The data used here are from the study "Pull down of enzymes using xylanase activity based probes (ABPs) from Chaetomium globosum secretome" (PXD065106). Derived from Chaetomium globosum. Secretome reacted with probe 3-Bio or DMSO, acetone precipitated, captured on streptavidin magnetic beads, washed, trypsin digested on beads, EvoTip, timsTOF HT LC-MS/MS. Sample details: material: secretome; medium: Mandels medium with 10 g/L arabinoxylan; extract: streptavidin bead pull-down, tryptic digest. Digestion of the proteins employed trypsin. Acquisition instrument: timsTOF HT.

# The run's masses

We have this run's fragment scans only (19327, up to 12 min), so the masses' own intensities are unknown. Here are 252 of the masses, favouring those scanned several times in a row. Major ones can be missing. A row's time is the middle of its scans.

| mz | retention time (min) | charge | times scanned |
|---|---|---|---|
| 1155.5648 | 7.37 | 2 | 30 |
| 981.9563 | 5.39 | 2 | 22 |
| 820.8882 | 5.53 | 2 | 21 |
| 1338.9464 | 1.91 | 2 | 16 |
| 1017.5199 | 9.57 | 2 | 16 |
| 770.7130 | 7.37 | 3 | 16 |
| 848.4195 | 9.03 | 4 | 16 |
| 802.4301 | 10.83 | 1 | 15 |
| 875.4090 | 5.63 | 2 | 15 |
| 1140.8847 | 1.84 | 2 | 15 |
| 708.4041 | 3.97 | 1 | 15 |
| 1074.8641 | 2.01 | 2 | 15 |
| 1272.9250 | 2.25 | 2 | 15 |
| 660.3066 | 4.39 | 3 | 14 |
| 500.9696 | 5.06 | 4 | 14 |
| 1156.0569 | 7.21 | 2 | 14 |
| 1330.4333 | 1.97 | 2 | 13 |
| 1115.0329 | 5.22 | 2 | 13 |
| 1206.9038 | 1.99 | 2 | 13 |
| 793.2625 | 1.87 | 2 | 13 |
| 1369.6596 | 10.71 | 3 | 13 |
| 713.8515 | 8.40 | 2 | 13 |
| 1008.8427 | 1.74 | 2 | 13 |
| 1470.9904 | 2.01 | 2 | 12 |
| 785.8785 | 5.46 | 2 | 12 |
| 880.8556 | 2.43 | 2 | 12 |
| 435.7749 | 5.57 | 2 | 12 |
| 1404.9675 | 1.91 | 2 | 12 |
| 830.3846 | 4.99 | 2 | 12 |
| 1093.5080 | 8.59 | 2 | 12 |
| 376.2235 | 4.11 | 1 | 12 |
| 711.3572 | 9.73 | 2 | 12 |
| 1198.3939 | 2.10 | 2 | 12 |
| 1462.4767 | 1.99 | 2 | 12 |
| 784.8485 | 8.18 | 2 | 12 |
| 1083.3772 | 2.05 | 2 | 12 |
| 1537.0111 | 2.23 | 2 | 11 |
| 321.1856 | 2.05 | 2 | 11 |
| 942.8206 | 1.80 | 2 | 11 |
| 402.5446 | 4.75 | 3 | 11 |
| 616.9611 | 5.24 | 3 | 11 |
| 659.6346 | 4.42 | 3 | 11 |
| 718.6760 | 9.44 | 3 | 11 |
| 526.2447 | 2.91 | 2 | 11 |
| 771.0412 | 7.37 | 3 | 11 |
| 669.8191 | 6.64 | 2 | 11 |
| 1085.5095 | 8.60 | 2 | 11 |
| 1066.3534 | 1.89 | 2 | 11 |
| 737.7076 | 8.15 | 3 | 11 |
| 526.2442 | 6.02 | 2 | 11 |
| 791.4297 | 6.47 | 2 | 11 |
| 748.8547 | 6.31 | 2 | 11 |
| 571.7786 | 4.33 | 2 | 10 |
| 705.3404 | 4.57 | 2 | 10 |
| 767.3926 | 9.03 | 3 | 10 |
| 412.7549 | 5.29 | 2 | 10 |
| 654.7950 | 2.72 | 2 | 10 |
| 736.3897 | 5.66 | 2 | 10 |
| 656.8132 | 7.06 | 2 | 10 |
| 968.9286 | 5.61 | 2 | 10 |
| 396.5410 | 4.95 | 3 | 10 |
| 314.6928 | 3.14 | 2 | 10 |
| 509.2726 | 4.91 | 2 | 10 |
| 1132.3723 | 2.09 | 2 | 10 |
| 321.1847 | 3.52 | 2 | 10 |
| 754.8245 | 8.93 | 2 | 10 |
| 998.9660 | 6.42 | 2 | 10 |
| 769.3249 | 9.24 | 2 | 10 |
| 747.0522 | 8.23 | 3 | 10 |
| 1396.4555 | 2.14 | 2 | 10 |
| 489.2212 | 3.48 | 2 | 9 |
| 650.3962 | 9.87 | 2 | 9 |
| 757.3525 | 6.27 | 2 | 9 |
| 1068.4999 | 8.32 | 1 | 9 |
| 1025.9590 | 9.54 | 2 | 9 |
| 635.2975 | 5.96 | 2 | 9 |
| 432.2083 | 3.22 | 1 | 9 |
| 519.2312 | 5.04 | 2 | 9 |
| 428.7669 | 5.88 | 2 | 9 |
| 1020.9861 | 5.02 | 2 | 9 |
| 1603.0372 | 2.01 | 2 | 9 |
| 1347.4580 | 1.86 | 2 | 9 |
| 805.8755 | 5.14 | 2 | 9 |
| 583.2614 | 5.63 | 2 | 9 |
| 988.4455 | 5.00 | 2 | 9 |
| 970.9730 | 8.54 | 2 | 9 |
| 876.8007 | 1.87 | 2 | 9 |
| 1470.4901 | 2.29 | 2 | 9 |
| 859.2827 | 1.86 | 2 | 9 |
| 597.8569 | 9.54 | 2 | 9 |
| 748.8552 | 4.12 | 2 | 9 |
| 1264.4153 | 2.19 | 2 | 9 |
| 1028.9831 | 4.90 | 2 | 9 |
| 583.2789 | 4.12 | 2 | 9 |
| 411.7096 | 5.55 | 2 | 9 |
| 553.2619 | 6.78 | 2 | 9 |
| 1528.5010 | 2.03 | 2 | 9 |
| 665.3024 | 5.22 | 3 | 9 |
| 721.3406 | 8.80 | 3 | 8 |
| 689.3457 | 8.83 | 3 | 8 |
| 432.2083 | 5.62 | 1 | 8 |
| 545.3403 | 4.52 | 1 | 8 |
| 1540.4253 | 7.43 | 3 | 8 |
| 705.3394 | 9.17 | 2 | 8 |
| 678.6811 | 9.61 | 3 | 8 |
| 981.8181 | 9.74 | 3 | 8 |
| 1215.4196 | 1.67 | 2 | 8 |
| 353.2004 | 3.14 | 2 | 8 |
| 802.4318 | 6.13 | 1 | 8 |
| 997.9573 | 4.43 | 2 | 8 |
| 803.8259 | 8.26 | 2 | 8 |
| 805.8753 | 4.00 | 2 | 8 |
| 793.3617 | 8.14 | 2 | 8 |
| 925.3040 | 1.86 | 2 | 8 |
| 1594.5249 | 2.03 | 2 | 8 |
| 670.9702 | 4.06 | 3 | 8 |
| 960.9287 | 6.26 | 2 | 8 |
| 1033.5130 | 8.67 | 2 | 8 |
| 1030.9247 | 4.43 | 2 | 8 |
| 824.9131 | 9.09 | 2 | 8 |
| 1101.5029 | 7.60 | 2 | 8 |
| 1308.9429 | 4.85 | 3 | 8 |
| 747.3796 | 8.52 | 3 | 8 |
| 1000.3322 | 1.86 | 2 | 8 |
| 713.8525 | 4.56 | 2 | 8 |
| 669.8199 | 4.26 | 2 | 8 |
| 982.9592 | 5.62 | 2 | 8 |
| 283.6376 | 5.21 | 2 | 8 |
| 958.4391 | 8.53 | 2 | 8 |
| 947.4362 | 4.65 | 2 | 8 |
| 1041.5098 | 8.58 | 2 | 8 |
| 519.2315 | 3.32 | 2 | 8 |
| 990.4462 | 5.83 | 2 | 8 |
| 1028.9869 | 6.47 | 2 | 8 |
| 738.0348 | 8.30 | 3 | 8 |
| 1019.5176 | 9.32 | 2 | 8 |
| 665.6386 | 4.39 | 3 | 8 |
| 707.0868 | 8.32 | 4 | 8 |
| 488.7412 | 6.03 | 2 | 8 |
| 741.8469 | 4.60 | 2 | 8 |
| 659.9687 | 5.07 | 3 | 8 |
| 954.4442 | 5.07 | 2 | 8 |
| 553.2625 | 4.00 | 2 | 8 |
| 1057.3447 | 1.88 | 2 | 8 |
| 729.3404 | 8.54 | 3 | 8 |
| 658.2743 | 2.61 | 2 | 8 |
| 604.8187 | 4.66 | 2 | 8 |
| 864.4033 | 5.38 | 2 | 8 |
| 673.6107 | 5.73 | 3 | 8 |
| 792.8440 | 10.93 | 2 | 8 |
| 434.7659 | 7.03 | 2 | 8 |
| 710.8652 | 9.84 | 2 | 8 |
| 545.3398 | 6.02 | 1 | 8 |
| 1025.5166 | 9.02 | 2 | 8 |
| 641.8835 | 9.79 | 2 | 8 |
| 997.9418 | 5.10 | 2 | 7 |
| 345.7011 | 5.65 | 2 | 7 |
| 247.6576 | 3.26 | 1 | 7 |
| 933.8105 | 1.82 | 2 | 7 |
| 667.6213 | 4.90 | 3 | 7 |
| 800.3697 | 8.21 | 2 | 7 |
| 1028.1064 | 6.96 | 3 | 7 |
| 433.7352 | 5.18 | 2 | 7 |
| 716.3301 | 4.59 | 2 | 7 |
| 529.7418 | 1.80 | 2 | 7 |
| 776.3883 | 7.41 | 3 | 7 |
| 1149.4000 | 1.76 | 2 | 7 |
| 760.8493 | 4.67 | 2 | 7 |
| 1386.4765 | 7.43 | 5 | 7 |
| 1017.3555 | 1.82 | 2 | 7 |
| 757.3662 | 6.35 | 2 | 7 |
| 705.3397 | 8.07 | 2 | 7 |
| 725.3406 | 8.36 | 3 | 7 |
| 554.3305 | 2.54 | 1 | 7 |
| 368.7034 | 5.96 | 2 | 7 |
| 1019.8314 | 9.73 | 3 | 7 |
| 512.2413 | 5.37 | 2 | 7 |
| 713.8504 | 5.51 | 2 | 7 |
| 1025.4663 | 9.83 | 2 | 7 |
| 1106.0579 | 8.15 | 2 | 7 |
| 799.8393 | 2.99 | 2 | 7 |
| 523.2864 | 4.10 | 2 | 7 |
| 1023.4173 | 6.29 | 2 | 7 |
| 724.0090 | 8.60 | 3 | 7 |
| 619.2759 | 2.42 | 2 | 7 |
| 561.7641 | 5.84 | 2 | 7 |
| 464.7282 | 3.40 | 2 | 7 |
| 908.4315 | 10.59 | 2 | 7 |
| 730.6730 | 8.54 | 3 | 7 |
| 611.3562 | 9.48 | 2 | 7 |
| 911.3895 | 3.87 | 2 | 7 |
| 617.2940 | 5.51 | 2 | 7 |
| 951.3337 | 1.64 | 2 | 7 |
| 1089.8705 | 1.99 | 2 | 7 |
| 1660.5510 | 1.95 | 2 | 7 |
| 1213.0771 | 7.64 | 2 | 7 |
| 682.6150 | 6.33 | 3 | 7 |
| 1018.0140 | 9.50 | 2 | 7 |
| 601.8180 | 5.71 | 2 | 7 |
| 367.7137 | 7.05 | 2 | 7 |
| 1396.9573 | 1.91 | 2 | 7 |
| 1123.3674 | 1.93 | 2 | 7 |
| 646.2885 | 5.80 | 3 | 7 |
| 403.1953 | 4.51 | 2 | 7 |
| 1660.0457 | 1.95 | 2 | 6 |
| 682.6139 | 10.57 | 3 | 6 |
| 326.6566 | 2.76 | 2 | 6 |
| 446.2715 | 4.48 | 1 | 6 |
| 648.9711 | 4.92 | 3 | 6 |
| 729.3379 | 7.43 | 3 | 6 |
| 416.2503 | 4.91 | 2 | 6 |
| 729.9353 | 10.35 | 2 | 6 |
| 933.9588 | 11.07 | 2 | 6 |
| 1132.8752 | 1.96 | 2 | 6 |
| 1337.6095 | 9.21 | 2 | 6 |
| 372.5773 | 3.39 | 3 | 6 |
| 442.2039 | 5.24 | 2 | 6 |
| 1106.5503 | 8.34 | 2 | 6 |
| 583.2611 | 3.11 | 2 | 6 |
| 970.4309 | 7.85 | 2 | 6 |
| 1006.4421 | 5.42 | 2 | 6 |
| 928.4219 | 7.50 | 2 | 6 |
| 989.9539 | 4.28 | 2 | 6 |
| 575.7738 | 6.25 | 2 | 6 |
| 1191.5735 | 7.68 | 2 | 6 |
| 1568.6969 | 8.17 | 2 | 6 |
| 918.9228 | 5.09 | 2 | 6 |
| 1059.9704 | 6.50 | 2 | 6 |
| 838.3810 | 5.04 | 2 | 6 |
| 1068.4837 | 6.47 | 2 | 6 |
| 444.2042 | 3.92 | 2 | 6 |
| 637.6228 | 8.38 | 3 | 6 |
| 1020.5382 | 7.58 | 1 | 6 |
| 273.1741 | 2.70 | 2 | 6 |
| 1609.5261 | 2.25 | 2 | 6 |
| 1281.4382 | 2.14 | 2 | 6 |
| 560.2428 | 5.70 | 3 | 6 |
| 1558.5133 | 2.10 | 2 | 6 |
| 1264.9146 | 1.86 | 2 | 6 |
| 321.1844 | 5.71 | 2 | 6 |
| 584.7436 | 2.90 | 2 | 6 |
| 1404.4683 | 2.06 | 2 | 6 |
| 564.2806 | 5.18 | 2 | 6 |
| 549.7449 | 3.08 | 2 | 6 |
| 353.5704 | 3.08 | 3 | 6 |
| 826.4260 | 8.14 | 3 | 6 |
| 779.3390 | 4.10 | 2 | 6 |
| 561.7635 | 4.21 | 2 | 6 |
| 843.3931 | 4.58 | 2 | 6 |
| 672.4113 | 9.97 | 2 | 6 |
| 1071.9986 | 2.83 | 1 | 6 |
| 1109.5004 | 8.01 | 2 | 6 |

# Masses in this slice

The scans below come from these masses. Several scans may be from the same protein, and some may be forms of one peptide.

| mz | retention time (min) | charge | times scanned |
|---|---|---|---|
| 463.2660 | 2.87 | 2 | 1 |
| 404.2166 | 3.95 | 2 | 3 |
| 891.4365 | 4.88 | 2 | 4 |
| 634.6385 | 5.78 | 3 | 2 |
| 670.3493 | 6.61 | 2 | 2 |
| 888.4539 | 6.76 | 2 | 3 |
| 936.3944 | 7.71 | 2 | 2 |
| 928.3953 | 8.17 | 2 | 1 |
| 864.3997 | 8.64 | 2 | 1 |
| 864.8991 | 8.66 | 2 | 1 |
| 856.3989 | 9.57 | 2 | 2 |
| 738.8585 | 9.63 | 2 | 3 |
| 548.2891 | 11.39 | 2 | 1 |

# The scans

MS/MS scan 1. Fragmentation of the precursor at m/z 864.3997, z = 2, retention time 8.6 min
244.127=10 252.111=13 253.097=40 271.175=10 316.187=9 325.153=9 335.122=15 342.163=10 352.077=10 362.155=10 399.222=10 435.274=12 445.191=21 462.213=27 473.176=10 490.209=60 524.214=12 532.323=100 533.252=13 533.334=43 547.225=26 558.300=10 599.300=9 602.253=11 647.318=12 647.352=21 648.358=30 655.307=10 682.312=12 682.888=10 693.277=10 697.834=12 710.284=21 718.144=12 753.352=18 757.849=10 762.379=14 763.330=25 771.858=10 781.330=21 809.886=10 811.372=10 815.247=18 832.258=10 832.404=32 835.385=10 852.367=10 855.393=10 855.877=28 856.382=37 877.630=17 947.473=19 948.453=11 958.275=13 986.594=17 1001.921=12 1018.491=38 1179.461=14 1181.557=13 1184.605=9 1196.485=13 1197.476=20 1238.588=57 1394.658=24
Peak identities:
435.27  y3 +FIR
532.32  y4 +P
647.35  y5 +D
762.38  y6 +D
947.47  y8 +AN
1018.49  y9 +A
1181.56  y10 +Y
1238.59  y11 +G
1394.66  y13 +GV
697.83  y13++
490.21  b4
547.23  b5 +G
710.28  b6 +Y
781.33  b7 +A
852.37  b8 +A
1196.49  b11 +NDD
271.18  y2-NH3
763.33  b7-H2O
1179.46  b11-NH3
462.21  a4
855.39  prec-H2O++
855.88  prec-NH3++
856.38  prec-NH3++ 13C
Top hit: WM[+15.9949]GVGYAANDDPFIR
Assignment confidence: 90%
Other contenders: W[+15.9949]MGVGYAANDDPFIR [5%]
From: 1,3-beta-glucanosyltransferase (CHGG_07409, Q2GX95)

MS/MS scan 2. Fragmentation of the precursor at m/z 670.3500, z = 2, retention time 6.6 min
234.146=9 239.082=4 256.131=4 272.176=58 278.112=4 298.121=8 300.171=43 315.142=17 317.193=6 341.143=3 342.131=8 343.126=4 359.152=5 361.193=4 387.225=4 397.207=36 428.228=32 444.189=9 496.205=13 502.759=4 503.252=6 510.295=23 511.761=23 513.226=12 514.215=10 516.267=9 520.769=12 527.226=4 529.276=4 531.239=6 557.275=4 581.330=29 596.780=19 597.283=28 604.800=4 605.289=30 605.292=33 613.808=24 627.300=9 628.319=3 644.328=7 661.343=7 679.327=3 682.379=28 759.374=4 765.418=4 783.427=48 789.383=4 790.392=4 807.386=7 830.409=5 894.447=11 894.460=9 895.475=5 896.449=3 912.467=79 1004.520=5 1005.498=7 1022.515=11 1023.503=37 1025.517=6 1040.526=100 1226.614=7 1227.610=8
Peak identities:
234.15  y2 +SK
397.21  y3 +Y
510.30  y4 +L
581.33  y5 +A
682.38  y6 +T
783.43  y7 +T
912.47  y8 +E
1040.53  y9 +Q
520.77  y9++
1226.61  y10 +W
613.81  y10++
300.17  b2 +IW
428.23  b3 +Q
557.28  b4 +E
759.37  b6 +TT
830.41  b7 +A
765.42  y7-H2O
894.46  y8-H2O
1022.52  y9-H2O
1023.50  y9-NH3
511.76  y9-H2O++
604.80  y10-H2O++
605.29  y10-NH3++
272.18  a2
529.28  a4
661.34  prec-H2O++
387.23  internal-TTAL
444.19  internal-WQE
1227.61  y10 13C
Top hit: IWQETTALYSK
Assignment confidence: 99%
From: 1,3-beta-glucanosyltransferase (CHGG_07409, Q2GX95)

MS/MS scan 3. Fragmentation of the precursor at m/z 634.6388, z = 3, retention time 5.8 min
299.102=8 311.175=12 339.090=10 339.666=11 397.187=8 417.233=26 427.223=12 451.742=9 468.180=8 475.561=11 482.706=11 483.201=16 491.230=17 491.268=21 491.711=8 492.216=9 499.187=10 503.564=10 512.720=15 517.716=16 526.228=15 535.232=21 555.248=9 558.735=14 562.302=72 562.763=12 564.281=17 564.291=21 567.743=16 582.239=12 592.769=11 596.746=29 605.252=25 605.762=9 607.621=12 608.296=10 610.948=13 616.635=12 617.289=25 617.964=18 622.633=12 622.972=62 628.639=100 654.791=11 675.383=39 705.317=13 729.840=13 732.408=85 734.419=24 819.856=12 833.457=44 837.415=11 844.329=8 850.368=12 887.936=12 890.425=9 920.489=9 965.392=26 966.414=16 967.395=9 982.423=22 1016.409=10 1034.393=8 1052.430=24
Peak identities:
491.27  y4
562.30  y5 +A
675.38  y6 +L
732.41  y7 +G
833.46  y8 +T
417.23  y8++
920.49  y9 +S
729.84  y15++
982.42  b10
491.71  b10++
535.23  b11++ +S
451.74  y9-H2O++
427.22  b4-NH3
564.28  b5-NH3
339.67  b6-H2O++
850.37  b9-NH3
965.39  b10-NH3
482.71  b10-H2O++
483.20  b10-NH3++
1052.43  b11-NH3
526.23  b11-H2O++
819.86  b17-H2O++
628.64  prec-H2O+++
492.22  b10++ 13C
Top hit: QTLTHDGGGDSTGLANMVK
Assignment confidence: 90%
From: Carboxylic ester hydrolase (CHGG_10707, Q2GMU7)

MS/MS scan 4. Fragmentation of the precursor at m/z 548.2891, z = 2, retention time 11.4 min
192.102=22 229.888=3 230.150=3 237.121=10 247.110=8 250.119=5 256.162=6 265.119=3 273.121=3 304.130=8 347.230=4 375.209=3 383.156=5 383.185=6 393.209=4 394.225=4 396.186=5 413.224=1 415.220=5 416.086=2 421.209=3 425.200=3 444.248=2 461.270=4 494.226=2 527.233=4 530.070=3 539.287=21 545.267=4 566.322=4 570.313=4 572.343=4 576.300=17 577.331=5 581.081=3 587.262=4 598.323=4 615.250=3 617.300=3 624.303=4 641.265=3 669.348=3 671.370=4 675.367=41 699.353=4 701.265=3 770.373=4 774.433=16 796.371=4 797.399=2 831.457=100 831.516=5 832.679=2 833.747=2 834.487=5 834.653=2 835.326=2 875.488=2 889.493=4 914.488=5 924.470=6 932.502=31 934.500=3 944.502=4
Peak identities:
347.23  y3 +LSK
461.27  y4 +N
576.30  y5 +D
675.37  y6 +V
774.43  y7 +V
831.46  y8 +G
932.50  y9 +T
265.12  b2 +YT
421.21  b4 +GV
444.25  y4-NH3
914.49  y9-H2O
247.11  b2-H2O
304.13  b3-H2O
617.30  b6-H2O
237.12  a2
539.29  prec-H2O++
Top hit: YTGVVDNLSK
Assignment confidence: 99%
From: 1,3-beta-glucanosyltransferase (CHGG_07409, Q2GX95)

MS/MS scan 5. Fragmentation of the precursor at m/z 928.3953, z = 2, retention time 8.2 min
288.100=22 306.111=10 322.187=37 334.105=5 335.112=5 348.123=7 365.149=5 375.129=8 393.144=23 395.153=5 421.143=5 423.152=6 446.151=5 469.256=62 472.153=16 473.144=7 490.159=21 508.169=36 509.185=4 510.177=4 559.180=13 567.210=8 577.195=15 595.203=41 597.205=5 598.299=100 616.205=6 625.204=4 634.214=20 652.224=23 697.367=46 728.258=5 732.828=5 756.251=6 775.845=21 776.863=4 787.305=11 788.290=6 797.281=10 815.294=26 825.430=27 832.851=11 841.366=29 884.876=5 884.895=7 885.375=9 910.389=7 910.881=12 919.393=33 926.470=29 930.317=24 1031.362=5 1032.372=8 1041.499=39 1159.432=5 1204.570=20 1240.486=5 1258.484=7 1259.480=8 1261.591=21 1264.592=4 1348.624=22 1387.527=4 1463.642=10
Peak identities:
322.19  y2 +FR
469.26  y3 +F
598.30  y4 +E
697.37  y5 +V
825.43  y6 +Q
926.47  y7 +T
1041.50  y8 +D
1204.57  y9 +Y
1261.59  y10 +G
1348.62  y11 +S
1463.64  y12 +D
775.85  y13++ +S
841.37  y14++ +M
884.88  y15++ +S
306.11  b3 +SSM
393.14  b4 +S
508.17  b5 +D
595.20  b6 +S
652.22  b7 +G
815.29  b8 +Y
930.32  b9 +D
1031.36  b10 +T
1159.43  b11 +Q
1258.48  b12 +V
1387.53  b13 +E
832.85  y14-NH3++
288.10  b3-H2O
375.13  b4-H2O
490.16  b5-H2O
577.20  b6-H2O
634.21  b7-H2O
797.28  b8-H2O
1240.49  b12-H2O
365.15  a4
567.21  a6
919.39  prec-H2O++
334.11  internal-MSD
423.15  internal-DSGY
885.38  y15++ 13C
1259.48  b12 13C
Top hit: SSMSDSGYDTQVEFFR
Assignment confidence: 99%
From: 1,3-beta-glucanosyltransferase (CHGG_07409, Q2GX95)

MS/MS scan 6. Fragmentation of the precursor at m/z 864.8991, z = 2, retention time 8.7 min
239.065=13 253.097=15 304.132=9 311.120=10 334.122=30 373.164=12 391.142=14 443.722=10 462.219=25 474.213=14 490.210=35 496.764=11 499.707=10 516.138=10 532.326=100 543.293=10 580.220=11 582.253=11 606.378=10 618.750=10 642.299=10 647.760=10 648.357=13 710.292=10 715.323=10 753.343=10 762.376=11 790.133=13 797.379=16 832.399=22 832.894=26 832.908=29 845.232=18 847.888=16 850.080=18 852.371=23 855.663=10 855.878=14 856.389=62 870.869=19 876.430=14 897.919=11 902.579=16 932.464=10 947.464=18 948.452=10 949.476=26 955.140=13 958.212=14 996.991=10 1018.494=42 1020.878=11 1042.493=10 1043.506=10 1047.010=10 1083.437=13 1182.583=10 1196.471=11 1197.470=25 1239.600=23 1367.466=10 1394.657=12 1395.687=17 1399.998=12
Peak identities:
532.33  y4
762.38  y6 +DD
876.43  y7 +N
947.46  y8 +A
1018.49  y9 +A
1394.66  y13
334.12  b2 +WM[+15.9949]
391.14  b3 +G
490.21  b4 +V
710.29  b6 +GY
852.37  b8 +AA
1196.47  b11 +NDD
462.22  a4
832.40  prec-CH4SO++
855.88  prec-NH3++
304.13  internal-M[+15.9949]GV
832.89  prec-CH4SO++ 13C
832.91  prec-CH4SO++ 13C
1197.47  b11 13C
Top hit: WM[+15.9949]GVGYAANDDPFIR isolated at M+1
Assignment confidence: 70%
Other contenders: W[+15.9949]MGVGYAANDDPFIR isolated at M+1 [25%]
From: 1,3-beta-glucanosyltransferase (CHGG_07409, Q2GX95)

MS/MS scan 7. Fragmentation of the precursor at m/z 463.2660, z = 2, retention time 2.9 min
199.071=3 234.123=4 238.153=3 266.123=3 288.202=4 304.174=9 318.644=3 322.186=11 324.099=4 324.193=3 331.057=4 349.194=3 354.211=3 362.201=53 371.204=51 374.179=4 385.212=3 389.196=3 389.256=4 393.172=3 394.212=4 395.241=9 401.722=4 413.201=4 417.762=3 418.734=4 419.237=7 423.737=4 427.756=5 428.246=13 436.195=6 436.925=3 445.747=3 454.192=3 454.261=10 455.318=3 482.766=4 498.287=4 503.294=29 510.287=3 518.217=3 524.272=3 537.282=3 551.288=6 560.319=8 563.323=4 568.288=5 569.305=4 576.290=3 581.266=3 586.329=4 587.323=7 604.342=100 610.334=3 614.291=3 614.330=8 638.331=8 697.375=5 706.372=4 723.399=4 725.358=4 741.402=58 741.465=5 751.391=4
Peak identities:
288.20  y2 +IR
389.26  y3 +T
503.29  y4 +N
604.34  y5 +T
741.40  y6 +H
371.20  y6++
322.19  b3 +ALH
537.28  b5 +TN
638.33  b6 +T
586.33  y5-H2O
587.32  y5-NH3
723.40  y6-H2O
362.20  y6-H2O++
418.73  y7-H2O++
419.24  y7-NH3++
304.17  b3-H2O
610.33  a6
454.26  prec-H2O++
Top hit: ALHTNTIR
Assignment confidence: 98%
From: 1,3-beta-glucanosyltransferase (CHGG_07409, Q2GX95)

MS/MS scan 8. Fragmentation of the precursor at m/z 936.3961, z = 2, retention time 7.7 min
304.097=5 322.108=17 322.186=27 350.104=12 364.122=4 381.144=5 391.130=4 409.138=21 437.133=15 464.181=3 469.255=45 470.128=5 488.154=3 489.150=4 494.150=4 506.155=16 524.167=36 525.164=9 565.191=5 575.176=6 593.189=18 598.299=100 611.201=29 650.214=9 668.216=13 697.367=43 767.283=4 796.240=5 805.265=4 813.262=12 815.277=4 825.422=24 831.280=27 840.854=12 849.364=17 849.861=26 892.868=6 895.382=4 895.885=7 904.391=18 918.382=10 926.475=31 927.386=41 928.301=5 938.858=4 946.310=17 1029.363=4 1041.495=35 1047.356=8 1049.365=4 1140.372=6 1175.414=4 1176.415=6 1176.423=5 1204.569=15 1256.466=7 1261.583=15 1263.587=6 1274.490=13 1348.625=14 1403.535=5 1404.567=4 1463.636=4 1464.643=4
Compared with scan 5, this peptide measures about 16.00 Da heavier. The peaks in common include scan 5's y5, y6, y7, y8, y9, y10, y11 and y12. Moved by the same mass: scan 5's b3 to 322.11, b4 to 409.14, b5 to 524.17, b6 to 611.20, b7 to 668.22.
Peak identities:
322.19  y2 +FR
469.26  y3 +F
598.30  y4 +E
697.37  y5 +V
825.42  y6 +Q
926.48  y7 +T
1041.50  y8 +D
1204.57  y9 +Y
1261.58  y10 +G
1348.63  y11 +S
1463.64  y12 +D
849.36  y14++ +M[+15.9949]S
892.87  y15++ +S
322.11  b3 +SSM[+15.9949]
409.14  b4 +S
524.17  b5 +D
611.20  b6 +S
668.22  b7 +G
831.28  b8 +Y
946.31  b9 +D
1047.36  b10 +T
1175.41  b11 +Q
1274.49  b12 +V
1403.54  b13 +E
840.85  y14-NH3++
304.10  b3-H2O
391.13  b4-H2O
506.16  b5-H2O
593.19  b6-H2O
650.21  b7-H2O
767.28  b8-CH4SO
813.26  b8-H2O
928.30  b9-H2O
1029.36  b10-H2O
1256.47  b12-H2O
381.14  a4
904.39  prec-CH4SO++
927.39  prec-H2O++
350.10  internal-M[+15.9949]SD
437.13  internal-SM[+15.9949]SD
849.86  y14++ 13C
1176.42  b11 13C
1176.42  b11 13C
1464.64  y12 13C
Top hit: SSM[+15.9949]SDSGYDTQVEFFR
Assignment confidence: 99%
From: 1,3-beta-glucanosyltransferase (CHGG_07409, Q2GX95)

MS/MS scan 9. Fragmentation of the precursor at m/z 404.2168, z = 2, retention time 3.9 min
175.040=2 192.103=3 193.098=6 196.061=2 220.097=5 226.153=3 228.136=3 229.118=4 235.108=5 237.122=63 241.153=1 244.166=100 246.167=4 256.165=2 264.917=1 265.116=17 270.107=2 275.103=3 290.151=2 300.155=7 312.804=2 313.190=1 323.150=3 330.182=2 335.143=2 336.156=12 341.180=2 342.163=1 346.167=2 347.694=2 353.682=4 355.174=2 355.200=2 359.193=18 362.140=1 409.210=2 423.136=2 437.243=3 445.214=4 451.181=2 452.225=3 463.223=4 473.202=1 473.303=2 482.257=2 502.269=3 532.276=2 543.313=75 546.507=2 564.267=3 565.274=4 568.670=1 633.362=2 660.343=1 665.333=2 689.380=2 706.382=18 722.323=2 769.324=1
Peak identities:
244.17  y2 +PK
359.19  y3 +D
543.31  y5 +AI
706.38  y6 +Y
265.12  b2 +TY
336.16  b3 +A
564.27  b5 +ID
341.18  y3-H2O
342.16  y3-NH3
237.12  a2
229.12  internal-ID
235.11  internal-YA
300.16  internal-AID
463.22  internal-YAID
Top hit: TYAIDPK
Assignment confidence: 90%
From: 1,3-beta-glucanosyltransferase (CHGG_07409, Q2GX95)

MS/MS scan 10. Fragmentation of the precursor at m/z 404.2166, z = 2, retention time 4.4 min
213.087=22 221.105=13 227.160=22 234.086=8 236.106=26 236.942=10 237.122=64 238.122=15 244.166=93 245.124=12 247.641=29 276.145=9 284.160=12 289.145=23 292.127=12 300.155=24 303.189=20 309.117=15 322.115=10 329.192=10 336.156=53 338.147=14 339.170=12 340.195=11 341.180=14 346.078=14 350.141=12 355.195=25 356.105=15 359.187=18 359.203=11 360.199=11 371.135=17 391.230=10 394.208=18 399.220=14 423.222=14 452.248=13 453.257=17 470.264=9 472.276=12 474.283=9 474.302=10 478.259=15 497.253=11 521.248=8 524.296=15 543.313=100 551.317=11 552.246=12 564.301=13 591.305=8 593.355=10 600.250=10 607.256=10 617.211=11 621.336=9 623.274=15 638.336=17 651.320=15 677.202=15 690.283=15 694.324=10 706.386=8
The same precursor as scan 9 and at about the same time. Recurring here: that scan's b3, y2 and y5.
Peak identities:
244.17  y2 +PK
472.28  y4 +ID
543.31  y5 +A
336.16  b3 +TYA
341.18  y3-H2O
237.12  a2
300.16  internal-AID
Top hit: TYAIDPK
Assignment confidence: 95%
From: 1,3-beta-glucanosyltransferase (CHGG_07409, Q2GX95)

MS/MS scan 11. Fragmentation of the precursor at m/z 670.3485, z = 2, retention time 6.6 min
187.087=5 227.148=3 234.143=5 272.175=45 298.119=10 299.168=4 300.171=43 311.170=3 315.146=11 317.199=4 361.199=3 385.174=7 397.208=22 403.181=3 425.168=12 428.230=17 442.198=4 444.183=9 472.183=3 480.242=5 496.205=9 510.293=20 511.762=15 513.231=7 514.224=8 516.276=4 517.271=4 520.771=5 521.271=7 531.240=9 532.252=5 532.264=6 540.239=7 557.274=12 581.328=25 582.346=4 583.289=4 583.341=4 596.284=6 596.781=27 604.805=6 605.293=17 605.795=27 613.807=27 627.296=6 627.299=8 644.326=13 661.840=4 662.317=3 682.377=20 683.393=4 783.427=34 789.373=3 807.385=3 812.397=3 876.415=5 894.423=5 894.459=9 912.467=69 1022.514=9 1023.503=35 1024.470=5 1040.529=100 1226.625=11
The same precursor as scan 2 and at about the same time. The peaks in common include that scan's y4, y5, y6, y7, y8, y9, y9++ and y10++.
Peak identities:
234.14  y2 +SK
397.21  y3 +Y
510.29  y4 +L
581.33  y5 +A
682.38  y6 +T
783.43  y7 +T
912.47  y8 +E
1040.53  y9 +Q
520.77  y9++
613.81  y10++ +W
300.17  b2 +IW
428.23  b3 +Q
557.27  b4 +E
894.46  y8-H2O
1022.51  y9-H2O
1023.50  y9-NH3
511.76  y9-H2O++
604.81  y10-H2O++
605.29  y10-NH3++
812.40  b7-H2O
272.18  a2
661.84  prec-NH3++
315.15  internal-WQ
403.18  internal-ETTA
Top hit: IWQETTALYSK
Assignment confidence: 99%
From: 1,3-beta-glucanosyltransferase (CHGG_07409, Q2GX95)

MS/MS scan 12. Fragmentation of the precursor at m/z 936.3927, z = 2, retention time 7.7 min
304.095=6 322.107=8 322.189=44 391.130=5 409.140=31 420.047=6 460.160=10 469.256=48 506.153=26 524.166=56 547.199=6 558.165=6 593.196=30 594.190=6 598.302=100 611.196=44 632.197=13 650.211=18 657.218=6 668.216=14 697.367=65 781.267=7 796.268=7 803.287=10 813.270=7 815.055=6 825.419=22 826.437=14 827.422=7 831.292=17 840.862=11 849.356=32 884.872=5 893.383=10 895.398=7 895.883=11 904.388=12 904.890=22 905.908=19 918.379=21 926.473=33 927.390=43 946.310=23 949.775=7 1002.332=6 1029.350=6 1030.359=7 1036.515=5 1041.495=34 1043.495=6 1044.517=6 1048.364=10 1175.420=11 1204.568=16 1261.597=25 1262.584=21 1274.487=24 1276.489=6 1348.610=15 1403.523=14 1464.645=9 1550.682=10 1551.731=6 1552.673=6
Same precursor as scan 8 and at about the same time. The peaks in common include that scan's y5, y6, y7, y8, y9, y10, y11 and y14++.
Peak identities:
322.19  y2 +FR
469.26  y3 +F
598.30  y4 +E
697.37  y5 +V
825.42  y6 +Q
926.47  y7 +T
1041.50  y8 +D
1204.57  y9 +Y
1261.60  y10 +G
1348.61  y11 +S
1550.68  y13 +SD
849.36  y14++ +M[+15.9949]
322.11  b3 +SSM[+15.9949]
409.14  b4 +S
524.17  b5 +D
611.20  b6 +S
668.22  b7 +G
831.29  b8 +Y
946.31  b9 +D
1175.42  b11 +TQ
1274.49  b12 +V
1403.52  b13 +E
840.86  y14-NH3++
304.10  b3-H2O
391.13  b4-H2O
506.15  b5-H2O
547.20  b6-CH4SO
593.20  b6-H2O
650.21  b7-H2O
813.27  b8-H2O
1029.35  b10-H2O
803.29  a8
904.39  prec-CH4SO++
927.39  prec-H2O++
904.89  prec-CH4SO++ 13C
1030.36  b10-H2O 13C
Top hit: SSM[+15.9949]SDSGYDTQVEFFR
Assignment confidence: 99%
From: 1,3-beta-glucanosyltransferase (CHGG_07409, Q2GX95)

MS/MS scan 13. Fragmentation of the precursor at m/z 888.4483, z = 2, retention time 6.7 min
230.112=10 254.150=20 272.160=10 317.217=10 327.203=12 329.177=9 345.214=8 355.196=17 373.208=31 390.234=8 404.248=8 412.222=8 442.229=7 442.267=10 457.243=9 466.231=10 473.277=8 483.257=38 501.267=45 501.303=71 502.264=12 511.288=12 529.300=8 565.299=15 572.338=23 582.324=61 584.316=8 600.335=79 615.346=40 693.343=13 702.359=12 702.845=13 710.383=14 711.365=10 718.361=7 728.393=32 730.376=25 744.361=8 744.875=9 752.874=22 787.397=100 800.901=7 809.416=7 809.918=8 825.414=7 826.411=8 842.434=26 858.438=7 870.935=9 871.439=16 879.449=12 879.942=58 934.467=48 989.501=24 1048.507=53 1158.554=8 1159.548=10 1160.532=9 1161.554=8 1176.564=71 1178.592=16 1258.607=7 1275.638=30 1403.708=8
Peak identities:
317.22  y3 +GIK
404.25  y4 +S
501.30  y5 +P
615.35  y6 +N
730.38  y7 +D
787.40  y8 +G
934.47  y9 +F
1048.51  y10 +N
1176.56  y11 +Q
1275.64  y12 +V
1403.71  y13 +Q
702.36  y13++
752.87  y14++ +T
809.42  y15++ +L
272.16  b3 +ASL
373.21  b4 +T
501.27  b5 +Q
600.34  b6 +V
728.39  b7 +Q
842.43  b8 +N
989.50  b9 +F
1161.55  b11 +GD
1158.55  y11-H2O
1159.55  y11-NH3
1258.61  y12-NH3
693.34  y13-H2O++
744.36  y14-NH3++
800.90  y15-NH3++
254.15  b3-H2O
355.20  b4-H2O
483.26  b5-H2O
582.32  b6-H2O
710.38  b7-H2O
711.37  b7-NH3
825.41  b8-NH3
345.21  a4
572.34  a6
879.45  prec-H2O++
879.94  prec-NH3++
230.11  internal-TQ
442.27  internal-LTQV
457.24  internal-TQVQ
809.92  y15++ 13C
Top hit: ASLTQVQNFGDNPSGIK
Assignment confidence: 99%
From: Carboxylic ester hydrolase (CHGG_10707, Q2GMU7)

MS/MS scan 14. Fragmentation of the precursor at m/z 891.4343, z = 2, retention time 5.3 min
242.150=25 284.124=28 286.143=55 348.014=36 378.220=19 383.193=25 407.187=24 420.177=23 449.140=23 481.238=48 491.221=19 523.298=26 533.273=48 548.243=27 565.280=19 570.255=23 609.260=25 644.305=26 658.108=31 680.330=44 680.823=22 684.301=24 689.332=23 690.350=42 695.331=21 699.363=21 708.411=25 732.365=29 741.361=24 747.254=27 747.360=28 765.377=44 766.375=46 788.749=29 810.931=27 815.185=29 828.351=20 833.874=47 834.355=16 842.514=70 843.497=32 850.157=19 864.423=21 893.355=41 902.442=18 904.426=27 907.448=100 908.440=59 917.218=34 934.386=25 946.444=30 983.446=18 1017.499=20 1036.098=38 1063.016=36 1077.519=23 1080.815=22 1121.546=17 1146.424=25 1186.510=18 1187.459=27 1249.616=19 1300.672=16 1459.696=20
Peak identities:
765.38  y9
383.19  y9++
907.45  y11 +AA
1121.55  y13 +DV
1249.62  y14 +Q
689.33  y15++ +Q
242.15  b3 +GIA
533.27  b5 +YQ
1017.50  b10
690.35  y8-H2O
747.36  y9-H2O
680.33  y15-H2O++
680.82  y15-NH3++
644.31  b6-NH3
Top hit: GIAYQQDVAAGGASTGSTK
Assignment confidence: 90%
From: 1,3-beta-glucanosyltransferase (CHGG_07409, Q2GX95)

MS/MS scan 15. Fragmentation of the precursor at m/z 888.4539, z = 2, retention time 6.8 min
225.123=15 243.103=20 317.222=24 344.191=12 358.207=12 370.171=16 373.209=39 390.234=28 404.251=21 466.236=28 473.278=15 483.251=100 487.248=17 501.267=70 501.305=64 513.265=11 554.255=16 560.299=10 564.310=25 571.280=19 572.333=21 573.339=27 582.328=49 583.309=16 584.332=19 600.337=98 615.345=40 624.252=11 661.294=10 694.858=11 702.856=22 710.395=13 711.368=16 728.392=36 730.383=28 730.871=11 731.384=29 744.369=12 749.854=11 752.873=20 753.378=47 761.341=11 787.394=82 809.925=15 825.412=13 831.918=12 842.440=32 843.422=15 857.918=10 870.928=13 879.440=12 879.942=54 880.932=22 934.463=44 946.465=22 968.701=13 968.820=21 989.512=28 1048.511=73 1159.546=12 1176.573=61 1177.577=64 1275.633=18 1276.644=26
Same precursor as scan 13 and at about the same time. Shared peaks include scan 13's y6, y7, y8, y9, y10, y11, y12 and y14++.
Peak identities:
317.22  y3 +GIK
404.25  y4 +S
501.31  y5 +P
615.35  y6 +N
730.38  y7 +D
787.39  y8 +G
934.46  y9 +F
1048.51  y10 +N
1176.57  y11 +Q
1275.63  y12 +V
752.87  y14++ +TQ
373.21  b4
501.27  b5 +Q
600.34  b6 +V
728.39  b7 +Q
842.44  b8 +N
989.51  b9 +F
1159.55  y11-NH3
744.37  y14-NH3++
483.25  b5-H2O
582.33  b6-H2O
583.31  b6-NH3
710.40  b7-H2O
711.37  b7-NH3
825.41  b8-NH3
879.44  prec-H2O++
879.94  prec-NH3++
1177.58  y11 13C
1276.64  y12 13C
Top hit: ASLTQVQNFGDNPSGIK
Assignment confidence: 99%
From: Carboxylic ester hydrolase (CHGG_10707, Q2GMU7)

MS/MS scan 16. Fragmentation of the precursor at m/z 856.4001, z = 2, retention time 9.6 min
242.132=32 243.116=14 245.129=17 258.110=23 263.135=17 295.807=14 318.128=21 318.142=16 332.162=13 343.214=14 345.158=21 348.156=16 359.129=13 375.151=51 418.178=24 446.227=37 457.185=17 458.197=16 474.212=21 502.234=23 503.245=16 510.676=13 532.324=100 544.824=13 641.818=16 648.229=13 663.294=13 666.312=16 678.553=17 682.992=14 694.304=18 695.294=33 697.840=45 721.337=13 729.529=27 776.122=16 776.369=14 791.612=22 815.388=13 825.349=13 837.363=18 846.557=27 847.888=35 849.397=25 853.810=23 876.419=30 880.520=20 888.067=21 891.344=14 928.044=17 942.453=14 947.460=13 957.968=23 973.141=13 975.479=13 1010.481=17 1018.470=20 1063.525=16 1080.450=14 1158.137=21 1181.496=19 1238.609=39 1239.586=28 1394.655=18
Relative to scan 1, this peptide measures about 16.00 Da lighter. Recurring here: scan 1's y4, y8, y13 and y13++. Shifted by that mass: that scan's b4 to 474.21.
Peak identities:
532.32  y4
876.42  y7 +NDD
947.46  y8 +A
1394.66  y13
697.84  y13++
318.13  b2 +WM
375.15  b3 +G
474.21  b4 +V
694.30  b6 +GY
666.31  a6
847.89  prec-NH3++
345.16  internal-MGVG
Top hit: WMGVGYAANDDPFIR
Assignment confidence: 99%
From: 1,3-beta-glucanosyltransferase (CHGG_07409, Q2GX95)

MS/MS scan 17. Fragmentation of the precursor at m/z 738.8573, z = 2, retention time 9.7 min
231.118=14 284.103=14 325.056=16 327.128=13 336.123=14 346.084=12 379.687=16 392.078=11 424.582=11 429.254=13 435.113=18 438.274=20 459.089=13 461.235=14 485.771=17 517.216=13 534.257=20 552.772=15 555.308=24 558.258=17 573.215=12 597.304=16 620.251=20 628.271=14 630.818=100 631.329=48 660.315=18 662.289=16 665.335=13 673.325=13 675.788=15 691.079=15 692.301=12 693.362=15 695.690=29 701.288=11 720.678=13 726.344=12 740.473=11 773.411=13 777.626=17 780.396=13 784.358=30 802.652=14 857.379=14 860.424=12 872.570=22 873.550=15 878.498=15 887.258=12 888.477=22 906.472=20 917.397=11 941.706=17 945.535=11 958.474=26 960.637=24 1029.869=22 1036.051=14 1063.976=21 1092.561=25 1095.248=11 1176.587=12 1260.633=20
Peak identities:
693.36  y5
906.47  y7 +NV
1092.56  y8 +W
1260.63  y10 +PA
630.82  y10++
784.36  b7
Top hit: DTPAWNVELFER
Assignment confidence: 90%
From: 1,3-beta-glucanosyltransferase (CHGG_07409, Q2GX95)

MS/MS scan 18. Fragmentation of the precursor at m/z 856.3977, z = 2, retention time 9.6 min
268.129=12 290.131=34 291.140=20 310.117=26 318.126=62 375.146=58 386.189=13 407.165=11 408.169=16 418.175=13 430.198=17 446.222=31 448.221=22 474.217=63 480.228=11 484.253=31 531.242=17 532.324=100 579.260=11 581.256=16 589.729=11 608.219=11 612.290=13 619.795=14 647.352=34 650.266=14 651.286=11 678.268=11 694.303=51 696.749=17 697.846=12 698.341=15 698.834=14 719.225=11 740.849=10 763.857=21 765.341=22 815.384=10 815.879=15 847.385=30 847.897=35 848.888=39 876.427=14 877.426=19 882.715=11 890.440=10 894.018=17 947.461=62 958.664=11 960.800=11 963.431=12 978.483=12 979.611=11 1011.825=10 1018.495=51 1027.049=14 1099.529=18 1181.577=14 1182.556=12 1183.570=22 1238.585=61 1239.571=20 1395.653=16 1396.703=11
Same precursor as scan 16 and at about the same time. Recurring here: scan 16's b2, b3, b4, b6, y4, y7, y8 and y13++.
Peak identities:
532.32  y4
647.35  y5 +D
876.43  y7 +ND
947.46  y8 +A
1018.50  y9 +A
1181.58  y10 +Y
1238.59  y11 +G
619.80  y11++
697.85  y13++ +GV
318.13  b2 +WM
375.15  b3 +G
474.22  b4 +V
531.24  b5 +G
694.30  b6 +Y
765.34  b7 +A
430.20  y7-NH3++
290.13  a2
446.22  a4
847.39  prec-H2O++
847.90  prec-NH3++
698.34  y13++ 13C
Top hit: WMGVGYAANDDPFIR
Assignment confidence: 99%
From: 1,3-beta-glucanosyltransferase (CHGG_07409, Q2GX95)

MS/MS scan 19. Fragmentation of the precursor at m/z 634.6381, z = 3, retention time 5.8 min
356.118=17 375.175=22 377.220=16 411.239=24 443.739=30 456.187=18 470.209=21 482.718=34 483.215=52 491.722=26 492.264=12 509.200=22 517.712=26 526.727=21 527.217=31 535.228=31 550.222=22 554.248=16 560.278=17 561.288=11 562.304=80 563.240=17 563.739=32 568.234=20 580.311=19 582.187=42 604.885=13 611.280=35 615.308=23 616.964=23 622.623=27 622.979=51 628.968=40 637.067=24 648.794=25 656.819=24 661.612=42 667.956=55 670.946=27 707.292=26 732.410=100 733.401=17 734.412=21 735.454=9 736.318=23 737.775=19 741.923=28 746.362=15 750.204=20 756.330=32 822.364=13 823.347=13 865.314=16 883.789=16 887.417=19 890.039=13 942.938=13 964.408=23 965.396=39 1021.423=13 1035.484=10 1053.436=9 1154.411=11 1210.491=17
The same precursor as scan 3 and at about the same time. The peaks in common include that scan's b10++, b11++, y5 and y7.
Peak identities:
377.22  y3 +MVK
562.30  y5 +AN
732.41  y7 +GL
887.42  y18++
491.72  b10++
535.23  b11++ +S
736.32  b7-NH3
964.41  b10-H2O
965.40  b10-NH3
482.72  b10-H2O++
526.73  b11-NH3++
1210.49  b13-NH3
628.97  prec-NH3+++
Top hit: QTLTHDGGGDSTGLANMVK
Assignment confidence: 90%
From: Carboxylic ester hydrolase (CHGG_10707, Q2GMU7)

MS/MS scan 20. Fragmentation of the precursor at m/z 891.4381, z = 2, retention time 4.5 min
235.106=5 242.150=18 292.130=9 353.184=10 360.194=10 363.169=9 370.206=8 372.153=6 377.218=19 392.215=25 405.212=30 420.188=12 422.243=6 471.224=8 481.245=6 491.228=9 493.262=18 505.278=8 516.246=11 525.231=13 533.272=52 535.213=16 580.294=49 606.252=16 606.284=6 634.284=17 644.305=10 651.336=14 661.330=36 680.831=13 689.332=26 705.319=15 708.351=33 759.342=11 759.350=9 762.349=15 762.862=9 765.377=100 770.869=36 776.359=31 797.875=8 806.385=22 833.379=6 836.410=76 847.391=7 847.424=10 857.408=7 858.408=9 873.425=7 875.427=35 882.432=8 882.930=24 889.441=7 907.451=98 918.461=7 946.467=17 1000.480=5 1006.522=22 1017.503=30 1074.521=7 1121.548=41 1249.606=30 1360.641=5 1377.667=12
Same precursor as scan 14. The peaks in common include that scan's b3, b5, b10, y9, y11, y13, y14 and y15++.
Peak identities:
392.22  y4
493.26  y5 +T
580.29  y6 +S
651.34  y7 +A
708.35  y8 +G
765.38  y9 +G
836.41  y10 +A
907.45  y11 +A
1006.52  y12 +V
1121.55  y13 +D
1249.61  y14 +Q
1377.67  y15 +Q
689.33  y15++
770.87  y16++ +Y
806.39  y17++ +A
242.15  b3 +GIA
405.21  b4 +Y
533.27  b5 +Q
661.33  b6 +Q
776.36  b7 +D
875.43  b8 +V
946.47  b9 +A
1017.50  b10 +A
1074.52  b11 +G
889.44  y11-H2O
1360.64  y15-NH3
680.83  y15-NH3++
762.35  y16-NH3++
797.88  y17-NH3++
516.25  b5-NH3
644.31  b6-NH3
759.34  b7-NH3
857.41  b8-H2O
858.41  b8-NH3
1000.48  b10-NH3
377.22  a4
505.28  a5
882.43  prec-H2O++
882.93  prec-NH3++
235.11  internal-AY
292.13  internal-YQ
363.17  internal-AYQ
372.15  internal-QQD
420.19  internal-YQQ
471.22  internal-QQDV
491.23  internal-AYQQ
535.21  internal-YQQD
Top hit: GIAYQQDVAAGGASTGSTK
Assignment confidence: 99%
From: 1,3-beta-glucanosyltransferase (CHGG_07409, Q2GX95)

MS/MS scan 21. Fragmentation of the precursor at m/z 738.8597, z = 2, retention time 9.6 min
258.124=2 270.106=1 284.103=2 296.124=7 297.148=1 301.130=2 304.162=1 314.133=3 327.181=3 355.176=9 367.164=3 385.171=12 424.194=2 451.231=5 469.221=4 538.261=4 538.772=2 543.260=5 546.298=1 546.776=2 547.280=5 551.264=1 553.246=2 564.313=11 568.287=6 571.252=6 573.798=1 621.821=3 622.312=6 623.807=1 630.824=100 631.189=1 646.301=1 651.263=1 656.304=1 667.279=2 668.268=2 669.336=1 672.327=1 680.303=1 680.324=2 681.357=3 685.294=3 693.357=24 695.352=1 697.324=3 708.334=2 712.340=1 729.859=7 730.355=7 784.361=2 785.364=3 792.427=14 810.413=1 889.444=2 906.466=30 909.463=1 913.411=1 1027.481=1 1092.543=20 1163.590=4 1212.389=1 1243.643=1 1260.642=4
Same precursor as scan 17 and at about the same time. Shared peaks include that scan's b7, y5, y7, y8, y10 and y10++.
Peak identities:
304.16  y2 +ER
451.23  y3 +F
564.31  y4 +L
693.36  y5 +E
792.43  y6 +V
906.47  y7 +N
1092.54  y8 +W
546.78  y8++
1163.59  y9 +A
1260.64  y10 +P
630.82  y10++
314.13  b3 +DTP
385.17  b4 +A
571.25  b5 +W
685.29  b6 +N
784.36  b7 +V
913.41  b8 +E
546.30  y4-H2O
547.28  y4-NH3
889.44  y7-NH3
538.26  y8-NH3++
621.82  y10-H2O++
622.31  y10-NH3++
296.12  b3-H2O
367.16  b4-H2O
553.25  b5-H2O
667.28  b6-H2O
668.27  b6-NH3
543.26  a5
729.86  prec-H2O++
730.36  prec-NH3++
258.12  internal-AW
301.13  internal-WN
355.18  internal-PAW
469.22  internal-PAWN
568.29  internal-PAWNV
Top hit: DTPAWNVELFER
Assignment confidence: 99%
From: 1,3-beta-glucanosyltransferase (CHGG_07409, Q2GX95)

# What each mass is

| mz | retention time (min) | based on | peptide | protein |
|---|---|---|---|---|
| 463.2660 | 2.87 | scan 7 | ALHTNTIR | 1,3-beta-glucanosyltransferase (Q2GX95) |
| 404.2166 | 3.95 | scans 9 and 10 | TYAIDPK | 1,3-beta-glucanosyltransferase (Q2GX95) |
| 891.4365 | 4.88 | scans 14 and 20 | GIAYQQDVAAGGASTGSTK | 1,3-beta-glucanosyltransferase (Q2GX95) |
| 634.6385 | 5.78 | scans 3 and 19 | QTLTHDGGGDSTGLANMVK | Carboxylic ester hydrolase (Q2GMU7) |
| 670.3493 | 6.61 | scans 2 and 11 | IWQETTALYSK | 1,3-beta-glucanosyltransferase (Q2GX95) |
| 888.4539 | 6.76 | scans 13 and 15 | ASLTQVQNFGDNPSGIK | Carboxylic ester hydrolase (Q2GMU7) |
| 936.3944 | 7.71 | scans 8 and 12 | SSM[+15.9949]SDSGYDTQVEFFR | 1,3-beta-glucanosyltransferase (Q2GX95) |
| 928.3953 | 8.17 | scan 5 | SSMSDSGYDTQVEFFR | 1,3-beta-glucanosyltransferase (Q2GX95) |
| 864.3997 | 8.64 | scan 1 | WM[+15.9949]GVGYAANDDPFIR (site uncertain) | 1,3-beta-glucanosyltransferase (Q2GX95) |
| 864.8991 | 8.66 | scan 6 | WM[+15.9949]GVGYAANDDPFIR isolated at M+1 (site uncertain) | 1,3-beta-glucanosyltransferase (Q2GX95) |
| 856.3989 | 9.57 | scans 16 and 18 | WMGVGYAANDDPFIR | 1,3-beta-glucanosyltransferase (Q2GX95) |
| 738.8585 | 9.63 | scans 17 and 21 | DTPAWNVELFER | 1,3-beta-glucanosyltransferase (Q2GX95) |
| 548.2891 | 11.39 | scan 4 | YTGVVDNLSK | 1,3-beta-glucanosyltransferase (Q2GX95) |

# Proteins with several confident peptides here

- Scans 1, 2, 4, 5, 6, 7, 8, 9, 10, 11, 12, 14, 16, 17, 18, 20 and 21: 8 peptides of 1,3-beta-glucanosyltransferase (CHGG_07409, Q2GX95). These scans cover residues 44-62, 82-96, 127-148, 192-206, 236-251 and 274-284 of its 536 residues.
- Scans 3, 13, 15 and 19: 2 peptides of Carboxylic ester hydrolase (CHGG_10707, Q2GMU7). These scans cover residues 21-37 and 101-119 of its 291 residues.